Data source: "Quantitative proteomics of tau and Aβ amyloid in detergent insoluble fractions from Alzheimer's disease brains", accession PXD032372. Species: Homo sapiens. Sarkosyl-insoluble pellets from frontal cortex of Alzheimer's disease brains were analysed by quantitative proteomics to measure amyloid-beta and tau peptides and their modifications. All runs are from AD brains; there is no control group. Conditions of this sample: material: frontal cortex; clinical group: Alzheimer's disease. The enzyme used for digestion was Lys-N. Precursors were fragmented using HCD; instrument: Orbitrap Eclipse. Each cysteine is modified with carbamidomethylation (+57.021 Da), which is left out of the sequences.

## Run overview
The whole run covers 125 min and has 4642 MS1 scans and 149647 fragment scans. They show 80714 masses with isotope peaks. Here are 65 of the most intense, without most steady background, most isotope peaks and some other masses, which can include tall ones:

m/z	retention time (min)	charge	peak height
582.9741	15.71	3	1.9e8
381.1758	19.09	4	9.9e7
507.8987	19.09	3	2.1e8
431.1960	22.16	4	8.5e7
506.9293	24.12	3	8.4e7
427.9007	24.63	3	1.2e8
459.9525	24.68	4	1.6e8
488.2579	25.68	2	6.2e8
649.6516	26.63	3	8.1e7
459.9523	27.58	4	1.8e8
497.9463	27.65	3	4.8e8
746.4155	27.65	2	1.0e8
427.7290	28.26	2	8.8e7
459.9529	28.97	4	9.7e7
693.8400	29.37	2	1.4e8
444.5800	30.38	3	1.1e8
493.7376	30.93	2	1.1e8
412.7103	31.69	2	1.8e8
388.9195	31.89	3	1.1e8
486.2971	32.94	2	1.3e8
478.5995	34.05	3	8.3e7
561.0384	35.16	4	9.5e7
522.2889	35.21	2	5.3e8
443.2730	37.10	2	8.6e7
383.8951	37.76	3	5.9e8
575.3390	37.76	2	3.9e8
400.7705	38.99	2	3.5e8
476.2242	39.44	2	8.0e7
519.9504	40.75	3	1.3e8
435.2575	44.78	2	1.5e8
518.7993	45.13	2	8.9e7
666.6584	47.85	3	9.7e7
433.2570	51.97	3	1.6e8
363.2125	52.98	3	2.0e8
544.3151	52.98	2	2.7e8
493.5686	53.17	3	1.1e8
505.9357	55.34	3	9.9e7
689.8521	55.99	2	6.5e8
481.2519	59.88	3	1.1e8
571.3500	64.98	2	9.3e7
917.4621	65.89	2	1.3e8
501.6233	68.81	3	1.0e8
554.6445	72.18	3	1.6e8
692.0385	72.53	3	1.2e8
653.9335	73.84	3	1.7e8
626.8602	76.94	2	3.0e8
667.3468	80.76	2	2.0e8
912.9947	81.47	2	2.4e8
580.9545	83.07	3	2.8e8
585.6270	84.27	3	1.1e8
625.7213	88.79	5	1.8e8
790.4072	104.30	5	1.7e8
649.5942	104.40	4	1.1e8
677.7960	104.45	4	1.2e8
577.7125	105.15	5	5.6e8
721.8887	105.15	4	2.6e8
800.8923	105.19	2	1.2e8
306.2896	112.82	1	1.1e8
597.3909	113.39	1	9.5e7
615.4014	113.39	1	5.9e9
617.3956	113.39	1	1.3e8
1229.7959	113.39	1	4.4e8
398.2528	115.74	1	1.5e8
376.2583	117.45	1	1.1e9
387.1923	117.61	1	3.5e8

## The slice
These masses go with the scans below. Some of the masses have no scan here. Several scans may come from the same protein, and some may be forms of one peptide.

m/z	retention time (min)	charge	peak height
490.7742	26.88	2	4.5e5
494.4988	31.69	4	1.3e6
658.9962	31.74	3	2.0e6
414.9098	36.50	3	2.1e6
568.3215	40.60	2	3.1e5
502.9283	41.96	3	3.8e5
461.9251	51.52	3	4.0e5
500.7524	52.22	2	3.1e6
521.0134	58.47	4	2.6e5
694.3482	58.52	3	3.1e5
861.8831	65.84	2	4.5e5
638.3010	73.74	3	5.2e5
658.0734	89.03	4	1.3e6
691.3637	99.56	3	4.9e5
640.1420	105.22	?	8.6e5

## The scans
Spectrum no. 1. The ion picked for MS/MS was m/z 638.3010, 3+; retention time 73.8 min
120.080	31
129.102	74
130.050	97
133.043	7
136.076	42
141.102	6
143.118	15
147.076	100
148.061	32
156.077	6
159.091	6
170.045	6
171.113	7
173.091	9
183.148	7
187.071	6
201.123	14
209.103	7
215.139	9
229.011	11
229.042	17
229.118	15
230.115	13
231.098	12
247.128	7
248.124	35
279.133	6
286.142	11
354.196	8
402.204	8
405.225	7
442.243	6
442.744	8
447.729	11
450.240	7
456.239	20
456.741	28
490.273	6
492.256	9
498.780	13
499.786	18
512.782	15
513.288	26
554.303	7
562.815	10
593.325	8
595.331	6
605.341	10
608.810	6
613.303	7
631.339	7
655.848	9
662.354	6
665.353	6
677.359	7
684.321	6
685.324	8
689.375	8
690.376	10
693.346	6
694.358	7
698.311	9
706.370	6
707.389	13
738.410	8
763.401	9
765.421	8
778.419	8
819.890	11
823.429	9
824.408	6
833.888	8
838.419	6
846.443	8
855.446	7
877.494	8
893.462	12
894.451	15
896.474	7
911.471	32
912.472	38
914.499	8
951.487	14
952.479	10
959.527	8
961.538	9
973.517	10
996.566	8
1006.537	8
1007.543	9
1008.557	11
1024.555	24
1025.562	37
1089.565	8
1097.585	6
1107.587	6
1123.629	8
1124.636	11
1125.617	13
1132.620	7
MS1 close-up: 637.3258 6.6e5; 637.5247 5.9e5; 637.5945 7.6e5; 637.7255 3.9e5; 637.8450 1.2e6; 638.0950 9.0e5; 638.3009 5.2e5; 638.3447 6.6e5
Fragment ions: {"120.080": "imm. F", "130.050": "y1-H2O+", "133.043": "imm. C(cam)", "136.076": "imm. Y", "148.061": "y1+", "229.118": "y2-H2O+", "230.115": "internal-TGA", "247.128": "y2+", "447.729": "y7++", "698.311": "b6+", "833.888": "b14++", "894.451": "y7+"}
Interpretation: KEGYYGYTGAFRCLVE - fairly confident
Protein: Serotransferrin (TF, P02787)

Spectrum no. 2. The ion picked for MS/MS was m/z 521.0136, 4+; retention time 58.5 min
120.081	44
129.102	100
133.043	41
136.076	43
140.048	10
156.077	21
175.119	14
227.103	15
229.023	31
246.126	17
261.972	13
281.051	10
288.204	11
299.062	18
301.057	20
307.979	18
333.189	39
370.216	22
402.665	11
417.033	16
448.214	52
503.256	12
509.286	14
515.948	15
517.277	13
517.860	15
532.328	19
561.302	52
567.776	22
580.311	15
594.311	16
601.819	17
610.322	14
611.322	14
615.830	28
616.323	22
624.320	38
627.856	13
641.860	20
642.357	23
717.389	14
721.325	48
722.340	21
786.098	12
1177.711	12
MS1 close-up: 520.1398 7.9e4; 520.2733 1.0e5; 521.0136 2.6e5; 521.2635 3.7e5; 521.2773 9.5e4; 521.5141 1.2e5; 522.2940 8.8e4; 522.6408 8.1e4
Fragment ions: {"133.043": "imm. C(cam)", "136.076": "imm. Y", "175.119": "y1+", "333.189": "y3+", "448.214": "y4+", "503.256": "b8++", "561.302": "y5+", "567.776": "b9++", "624.320": "b10++", "721.325": "y6+"}
Interpretation: KNLNEKDYELLCLDGTR - confident
Protein: Serotransferrin (TF, P02787)

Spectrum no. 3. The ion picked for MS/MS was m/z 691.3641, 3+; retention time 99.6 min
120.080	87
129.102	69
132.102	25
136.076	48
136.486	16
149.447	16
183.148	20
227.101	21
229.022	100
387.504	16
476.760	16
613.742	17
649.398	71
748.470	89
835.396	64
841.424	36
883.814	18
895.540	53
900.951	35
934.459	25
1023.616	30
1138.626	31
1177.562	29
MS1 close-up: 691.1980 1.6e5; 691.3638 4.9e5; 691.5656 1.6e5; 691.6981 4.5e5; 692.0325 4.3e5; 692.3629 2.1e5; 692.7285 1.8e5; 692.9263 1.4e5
Fragment ions: {"120.080": "imm. F", "132.102": "y1+", "136.076": "imm. Y", "649.398": "y5+", "748.470": "y6+", "835.396": "b8+", "841.424": "y15++", "895.540": "y7+", "934.459": "b9+", "1023.616": "y8+", "1138.626": "y9+", "1177.562": "b11+"}
Interpretation: KVYEGGSNVDQFVTRFLL - fairly confident
Protein: N-terminal EF-hand calcium-binding protein 2 (NECAB2, Q7Z6G3)

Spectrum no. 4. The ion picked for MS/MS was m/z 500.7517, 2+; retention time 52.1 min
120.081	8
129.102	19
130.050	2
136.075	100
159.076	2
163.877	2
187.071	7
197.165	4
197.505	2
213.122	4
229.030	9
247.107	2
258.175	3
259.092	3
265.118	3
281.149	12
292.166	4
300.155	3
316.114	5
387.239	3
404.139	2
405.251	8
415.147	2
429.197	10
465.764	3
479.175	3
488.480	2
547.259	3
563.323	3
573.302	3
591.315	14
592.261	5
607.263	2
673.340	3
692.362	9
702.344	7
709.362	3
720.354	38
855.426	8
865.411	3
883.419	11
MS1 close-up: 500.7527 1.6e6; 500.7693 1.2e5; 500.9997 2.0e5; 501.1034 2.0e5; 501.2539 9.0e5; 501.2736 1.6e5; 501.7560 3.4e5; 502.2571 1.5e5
Fragment ions: {"136.075": "imm. Y", "159.076": "internal-GE-CO", "187.071": "internal-GE", "259.092": "internal-EE", "281.149": "y2+", "292.166": "b2+", "300.155": "internal-LGE", "316.114": "internal-GEE", "387.239": "b3-H2O+", "405.251": "b3+", "429.197": "internal-LGEE", "479.175": "internal-GEEY", "563.323": "a5+", "573.302": "b5-H2O+", "591.315": "b5+", "692.362": "a6+", "702.344": "b6-H2O+", "720.354": "b6+", "855.426": "a7+", "865.411": "b7-H2O+", "883.419": "b7+"}
Interpretation: KYLGEEYV - confident
Protein: Serotransferrin (TF, P02787)

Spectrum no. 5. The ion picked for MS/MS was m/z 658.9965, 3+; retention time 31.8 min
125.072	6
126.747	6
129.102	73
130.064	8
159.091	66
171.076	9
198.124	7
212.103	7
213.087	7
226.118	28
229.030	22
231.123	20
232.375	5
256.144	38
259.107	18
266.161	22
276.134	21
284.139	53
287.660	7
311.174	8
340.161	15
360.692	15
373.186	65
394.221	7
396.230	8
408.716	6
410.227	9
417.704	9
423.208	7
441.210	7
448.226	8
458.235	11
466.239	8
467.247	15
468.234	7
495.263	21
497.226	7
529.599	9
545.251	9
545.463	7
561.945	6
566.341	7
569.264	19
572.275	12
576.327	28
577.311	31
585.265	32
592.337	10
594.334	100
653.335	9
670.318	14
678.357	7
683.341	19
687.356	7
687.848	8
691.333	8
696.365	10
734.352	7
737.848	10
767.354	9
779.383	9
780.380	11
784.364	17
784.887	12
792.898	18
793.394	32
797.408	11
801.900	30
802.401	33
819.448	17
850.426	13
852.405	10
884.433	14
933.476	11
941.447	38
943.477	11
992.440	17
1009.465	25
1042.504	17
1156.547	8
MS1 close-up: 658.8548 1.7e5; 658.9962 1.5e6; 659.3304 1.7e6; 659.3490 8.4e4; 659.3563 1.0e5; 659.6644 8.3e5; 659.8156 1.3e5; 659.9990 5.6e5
Fragment ions: {"125.072": "b2-NH3++", "159.091": "imm. W", "198.124": "internal-PQ-CO", "212.103": "internal-NP", "213.087": "internal-PD", "226.118": "internal-PQ", "256.144": "internal-PW-CO", "266.161": "b2+", "276.134": "y2+", "284.139": "internal-PW", "340.161": "internal-PQN", "373.186": "y3+", "394.221": "b3+", "410.227": "b7++", "441.210": "internal-PQNT", "458.235": "b8-H2O++", "466.239": "internal-HQTV", "467.247": "b8++", "495.263": "b4+", "566.341": "a5+", "576.327": "b5-H2O+", "577.311": "b5-NH3+", "585.265": "y5+", "594.334": "b5+", "687.356": "b13-NH3++", "691.333": "y13++", "792.898": "b15-H2O++", "793.394": "b15-NH3++", "801.900": "b15++", "802.401": "b15++ iso1", "819.448": "b7+", "850.426": "b16++", "884.433": "y8+", "933.476": "b8+", "941.447": "y9+", "943.477": "b17++", "1042.504": "y10+", "1156.547": "y11+"}
Interpretation: KHQTVPQNTGGKNPDPWA - confident
Protein: Serotransferrin (TF, P02787)

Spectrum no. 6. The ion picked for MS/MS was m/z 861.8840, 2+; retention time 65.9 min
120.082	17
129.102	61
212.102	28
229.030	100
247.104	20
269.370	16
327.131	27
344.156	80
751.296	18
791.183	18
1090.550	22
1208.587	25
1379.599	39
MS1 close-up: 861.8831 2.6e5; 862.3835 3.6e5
Fragment ions: {"212.102": "internal-PN", "247.104": "y2+", "327.131": "y3-NH3+", "344.156": "y3+", "1090.550": "b10+", "1379.599": "b12+"}
Interpretation: KLCM(ox)GSGLNLCEPNN - tentative
Protein: Serotransferrin (TF, P02787), if the peptide is right

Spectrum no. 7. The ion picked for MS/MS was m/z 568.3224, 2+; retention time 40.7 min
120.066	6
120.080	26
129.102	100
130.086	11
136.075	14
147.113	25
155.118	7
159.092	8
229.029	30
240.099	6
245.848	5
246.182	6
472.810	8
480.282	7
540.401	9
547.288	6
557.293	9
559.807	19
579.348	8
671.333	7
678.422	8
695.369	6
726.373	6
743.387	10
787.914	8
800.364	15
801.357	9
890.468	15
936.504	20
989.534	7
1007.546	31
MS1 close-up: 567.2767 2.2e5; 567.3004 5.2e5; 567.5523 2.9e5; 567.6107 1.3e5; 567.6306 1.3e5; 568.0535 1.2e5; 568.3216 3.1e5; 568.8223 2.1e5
Fragment ions: {"120.080": "imm. F", "129.102": "y1-H2O+", "130.086": "y1-NH3+", "147.113": "y1+", "246.182": "y2+", "480.282": "y4+", "557.293": "b5+", "559.807": "p-NH3++", "579.348": "y5+", "678.422": "y6+", "726.373": "b7-NH3+", "890.468": "b8+", "936.504": "y8+", "989.534": "b9+", "1007.546": "y9+"}
Interpretation: KAEEVVSFVK - confident
Protein: FUN14 domain-containing protein 2 (FUNDC2, Q9BWH2)

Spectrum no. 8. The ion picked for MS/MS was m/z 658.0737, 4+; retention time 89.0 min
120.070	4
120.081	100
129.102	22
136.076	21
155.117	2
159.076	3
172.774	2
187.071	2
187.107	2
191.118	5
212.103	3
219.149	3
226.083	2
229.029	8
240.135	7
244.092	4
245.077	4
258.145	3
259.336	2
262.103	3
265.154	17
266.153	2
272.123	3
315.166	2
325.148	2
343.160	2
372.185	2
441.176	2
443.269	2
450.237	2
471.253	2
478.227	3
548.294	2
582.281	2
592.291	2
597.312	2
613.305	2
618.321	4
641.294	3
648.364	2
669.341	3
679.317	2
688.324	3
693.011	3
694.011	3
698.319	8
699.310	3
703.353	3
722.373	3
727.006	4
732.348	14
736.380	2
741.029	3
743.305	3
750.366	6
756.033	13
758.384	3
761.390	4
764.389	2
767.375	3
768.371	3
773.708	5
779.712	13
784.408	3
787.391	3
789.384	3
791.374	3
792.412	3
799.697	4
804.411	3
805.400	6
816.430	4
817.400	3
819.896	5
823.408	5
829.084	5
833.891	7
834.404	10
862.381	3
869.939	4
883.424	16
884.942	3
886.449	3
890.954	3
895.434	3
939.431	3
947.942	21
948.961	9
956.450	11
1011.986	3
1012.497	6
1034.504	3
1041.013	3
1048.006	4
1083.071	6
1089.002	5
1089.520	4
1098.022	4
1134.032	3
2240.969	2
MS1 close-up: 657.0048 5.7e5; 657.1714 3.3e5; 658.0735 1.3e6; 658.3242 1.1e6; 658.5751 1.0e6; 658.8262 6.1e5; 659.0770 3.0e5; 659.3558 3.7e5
Fragment ions: {"120.081": "imm. F", "136.076": "imm. Y", "159.076": "internal-TG", "187.071": "internal-EG", "240.135": "b2-H2O+", "258.145": "b2+", "265.154": "y2+", "272.123": "internal-GDV", "315.166": "b3+", "343.160": "internal-GDVA", "441.176": "internal-GYYG", "450.237": "a4+", "478.227": "b4+", "641.294": "b5+", "688.324": "b12-H2O++", "694.011": "b18+++", "698.319": "b6+", "732.348": "b19+++", "761.390": "y13-H2O++", "791.374": "y21+++", "833.891": "b14++", "834.404": "y22+++", "883.424": "b15++", "884.942": "y16++", "939.431": "b16-NH3++", "947.942": "b16++", "1011.986": "b17++", "1012.497": "b17++ iso1", "1089.002": "b19-H2O++", "1089.520": "b19-NH3++", "1098.022": "b19++"}
Interpretation: KEGYYGYTGAFRCLVEKGDVAFV - confident
Protein: Serotransferrin (TF, P02787)

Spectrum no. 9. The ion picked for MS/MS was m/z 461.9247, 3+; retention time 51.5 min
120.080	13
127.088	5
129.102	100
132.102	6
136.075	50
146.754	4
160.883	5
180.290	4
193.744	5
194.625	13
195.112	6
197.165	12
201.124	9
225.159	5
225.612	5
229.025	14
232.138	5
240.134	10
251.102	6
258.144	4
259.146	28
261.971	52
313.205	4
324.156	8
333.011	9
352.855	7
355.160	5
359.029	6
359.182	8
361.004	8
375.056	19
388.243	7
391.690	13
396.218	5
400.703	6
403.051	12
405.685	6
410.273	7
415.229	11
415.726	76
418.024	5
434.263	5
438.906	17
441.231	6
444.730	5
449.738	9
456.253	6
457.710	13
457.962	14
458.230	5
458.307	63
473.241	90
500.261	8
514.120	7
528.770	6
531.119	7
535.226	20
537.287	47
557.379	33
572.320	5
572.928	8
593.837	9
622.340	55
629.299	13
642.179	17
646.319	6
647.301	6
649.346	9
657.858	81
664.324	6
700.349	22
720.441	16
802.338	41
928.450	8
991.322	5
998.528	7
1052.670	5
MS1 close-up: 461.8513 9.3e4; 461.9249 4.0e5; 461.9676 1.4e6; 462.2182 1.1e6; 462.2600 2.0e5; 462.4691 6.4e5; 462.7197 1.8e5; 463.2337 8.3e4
Fragment ions: {"132.102": "y1+", "136.075": "imm. Y", "240.134": "b2-H2O+", "258.144": "b2+", "324.156": "b5-NH3++", "405.685": "b6-NH3++", "456.253": "p-NH3+++", "458.307": "y4+", "557.379": "y5+", "646.319": "b5-H2O+", "647.301": "b5-NH3+", "664.324": "b5+", "720.441": "y6+", "998.528": "y8+"}
Interpretation: KEKYDYVGRLL - confident
Protein: Membrane-associated progesterone receptor component 2 (PGRMC2, O15173)

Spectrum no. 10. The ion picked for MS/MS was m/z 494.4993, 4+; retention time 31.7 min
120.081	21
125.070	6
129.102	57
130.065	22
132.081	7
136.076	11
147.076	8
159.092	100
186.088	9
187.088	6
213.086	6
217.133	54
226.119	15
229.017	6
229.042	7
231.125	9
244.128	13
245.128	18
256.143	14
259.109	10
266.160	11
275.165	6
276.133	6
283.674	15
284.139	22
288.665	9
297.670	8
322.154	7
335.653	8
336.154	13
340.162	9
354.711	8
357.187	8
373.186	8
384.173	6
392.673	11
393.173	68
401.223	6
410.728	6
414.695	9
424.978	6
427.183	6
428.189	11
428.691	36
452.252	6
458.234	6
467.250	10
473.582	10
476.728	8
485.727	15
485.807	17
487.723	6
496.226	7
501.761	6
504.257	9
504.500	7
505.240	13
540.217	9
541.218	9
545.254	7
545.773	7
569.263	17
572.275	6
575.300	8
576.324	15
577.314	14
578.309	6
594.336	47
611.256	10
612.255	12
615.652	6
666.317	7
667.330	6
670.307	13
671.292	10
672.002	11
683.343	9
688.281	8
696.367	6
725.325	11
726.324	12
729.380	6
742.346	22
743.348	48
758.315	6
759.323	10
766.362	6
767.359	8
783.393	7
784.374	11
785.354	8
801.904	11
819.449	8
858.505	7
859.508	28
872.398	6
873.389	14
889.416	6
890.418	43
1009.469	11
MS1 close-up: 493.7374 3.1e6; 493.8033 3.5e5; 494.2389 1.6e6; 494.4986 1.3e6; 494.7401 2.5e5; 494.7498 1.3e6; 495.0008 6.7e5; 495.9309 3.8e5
Same neutral mass as scan 5, in a different charge state and at about the same time. The peaks in common include that scan's b2+, b5+, b7+, b8++, b15++, y2+ and y3+.
Fragment ions: {"125.070": "b2-NH3++", "159.092": "imm. W", "266.160": "b2+", "276.133": "y2+", "288.665": "b5-H2O++", "297.670": "b5++", "373.186": "y3+", "401.223": "b7-H2O++", "467.250": "b8++", "576.324": "b5-H2O+", "577.314": "b5-NH3+", "594.336": "b5+", "801.904": "b15++", "819.449": "b7+"}
Interpretation: KHQTVPQNTGGKNPDPWA - fairly confident
Protein: Serotransferrin (TF, P02787)

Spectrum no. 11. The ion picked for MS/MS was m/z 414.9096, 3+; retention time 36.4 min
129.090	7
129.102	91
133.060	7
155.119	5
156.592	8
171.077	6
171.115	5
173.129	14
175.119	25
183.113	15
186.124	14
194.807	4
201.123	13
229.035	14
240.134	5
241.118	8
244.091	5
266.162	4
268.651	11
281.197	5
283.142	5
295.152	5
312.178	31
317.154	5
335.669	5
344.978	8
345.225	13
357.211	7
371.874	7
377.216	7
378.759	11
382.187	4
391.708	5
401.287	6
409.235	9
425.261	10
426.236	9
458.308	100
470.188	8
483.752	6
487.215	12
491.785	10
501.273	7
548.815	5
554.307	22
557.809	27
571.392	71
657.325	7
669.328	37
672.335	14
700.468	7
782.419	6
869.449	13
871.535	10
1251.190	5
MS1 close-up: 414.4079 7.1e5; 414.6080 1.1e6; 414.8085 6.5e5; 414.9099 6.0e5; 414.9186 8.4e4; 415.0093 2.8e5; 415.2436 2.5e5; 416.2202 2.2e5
Fragment ions: {"378.759": "y7++", "401.287": "y3+", "409.235": "p-NH3+++", "458.308": "y4+", "470.188": "b4-NH3+", "487.215": "b4+", "491.785": "y9-NH3++", "548.815": "y10-H2O++", "557.809": "y10++", "571.392": "y5+", "672.335": "b6+", "871.535": "y8+"}
Interpretation: KDQDGKIGLRL - confident
Protein: Syntenin-1 (SDCBP, O00560)
Likely also present: KEVSM(ox)DDHKLSLDELHR, 5+, precursor 414.41. Ions: y1+ 175.119, y2+ 312.178, b3+ 357.211, y3+ 425.261, y4+ 554.307, y5+ 669.328, y6+ 782.419, y7+ 869.449

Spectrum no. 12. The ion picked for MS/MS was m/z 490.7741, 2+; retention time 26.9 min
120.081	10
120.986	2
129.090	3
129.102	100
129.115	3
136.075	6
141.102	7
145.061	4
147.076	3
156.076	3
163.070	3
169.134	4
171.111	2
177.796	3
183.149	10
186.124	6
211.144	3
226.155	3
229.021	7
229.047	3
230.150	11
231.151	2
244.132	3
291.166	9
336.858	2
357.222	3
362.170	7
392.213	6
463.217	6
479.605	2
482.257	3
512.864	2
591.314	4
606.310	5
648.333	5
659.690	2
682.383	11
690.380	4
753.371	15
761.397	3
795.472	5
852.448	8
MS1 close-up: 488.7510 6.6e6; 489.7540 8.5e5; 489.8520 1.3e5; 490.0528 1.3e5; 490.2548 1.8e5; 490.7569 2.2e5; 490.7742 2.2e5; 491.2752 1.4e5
Fragment ions: {"120.081": "imm. F", "145.061": "y2-H2O+", "163.070": "y2+", "211.144": "b2-NH3+", "291.166": "y3+", "357.222": "b3-H2O+", "362.170": "internal-VFD", "392.213": "y4+", "463.217": "internal-FDVT", "482.257": "p-NH3++", "606.310": "y6+", "690.380": "b6+", "753.371": "y7+", "852.448": "y8+"}
Interpretation: KVFDVTKGS - confident
Protein: Membrane-associated progesterone receptor component 2 (PGRMC2, O15173)

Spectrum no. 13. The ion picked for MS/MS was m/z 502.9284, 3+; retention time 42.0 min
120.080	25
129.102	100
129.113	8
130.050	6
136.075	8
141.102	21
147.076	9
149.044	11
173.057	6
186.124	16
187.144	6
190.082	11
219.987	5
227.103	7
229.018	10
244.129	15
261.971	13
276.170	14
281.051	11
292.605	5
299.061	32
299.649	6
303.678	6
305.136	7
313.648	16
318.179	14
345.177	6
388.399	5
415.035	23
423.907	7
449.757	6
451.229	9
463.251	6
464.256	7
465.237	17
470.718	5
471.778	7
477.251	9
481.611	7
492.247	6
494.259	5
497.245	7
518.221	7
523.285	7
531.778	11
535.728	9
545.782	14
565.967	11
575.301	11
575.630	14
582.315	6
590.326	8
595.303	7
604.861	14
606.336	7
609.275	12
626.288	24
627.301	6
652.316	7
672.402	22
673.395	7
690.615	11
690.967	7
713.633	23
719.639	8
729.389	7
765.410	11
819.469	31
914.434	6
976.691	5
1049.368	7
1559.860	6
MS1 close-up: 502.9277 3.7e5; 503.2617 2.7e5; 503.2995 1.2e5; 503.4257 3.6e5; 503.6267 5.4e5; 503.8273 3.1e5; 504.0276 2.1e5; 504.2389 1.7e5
Fragment ions: {"120.080": "imm. F", "173.057": "y2-NH3+", "190.082": "y2+", "227.103": "b2-NH3+", "244.129": "b2+", "305.136": "b6-NH3++", "313.648": "b6++", "318.179": "y3+", "595.303": "b11++", "626.288": "b6+"}
Interpretation: KDSTGHVGFIFKNG - fairly confident
Protein: Syntenin-1 (SDCBP, O00560)

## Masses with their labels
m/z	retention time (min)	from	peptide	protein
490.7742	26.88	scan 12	KVFDVTKGS	PGRMC2
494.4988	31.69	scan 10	KHQTVPQNTGGKNPDPWA	TF
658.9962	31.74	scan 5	KHQTVPQNTGGKNPDPWA	TF
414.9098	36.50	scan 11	KDQDGKIGLRL	SDCBP
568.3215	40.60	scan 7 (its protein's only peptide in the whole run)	KAEEVVSFVK	FUNDC2 (rests on one peptide)
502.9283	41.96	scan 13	KDSTGHVGFIFKNG	SDCBP
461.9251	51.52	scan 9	KEKYDYVGRLL	PGRMC2
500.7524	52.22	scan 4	KYLGEEYV	TF
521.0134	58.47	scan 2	KNLNEKDYELLCLDGTR	TF
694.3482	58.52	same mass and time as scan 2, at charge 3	KNLNEKDYELLCLDGTR	TF
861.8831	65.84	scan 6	KLCM(ox)GSGLNLCEPNN (uncertain)	TF, if the peptide is right
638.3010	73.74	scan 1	KEGYYGYTGAFRCLVE	TF
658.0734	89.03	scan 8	KEGYYGYTGAFRCLVEKGDVAFV	TF
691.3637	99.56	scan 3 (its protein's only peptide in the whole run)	KVYEGGSNVDQFVTRFLL	NECAB2 (rests on one peptide)
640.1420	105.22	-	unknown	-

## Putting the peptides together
- Scans 1, 2, 4, 5, 8 and 10: 5 peptides of Serotransferrin (TF, P02787). These scans cover residues 530-587 and 668-675 of its 698 residues. Scan 6 may belong here too.
- Scans 9 and 12: 2 peptides of Membrane-associated progesterone receptor component 2 (PGRMC2, O15173). These scans cover residues 126-134 and 191-201 of its 223 residues.
- Scans 11 and 13: 2 peptides of Syntenin-1 (SDCBP, O00560). These scans cover residues 119-129 and 203-216 of its 298 residues.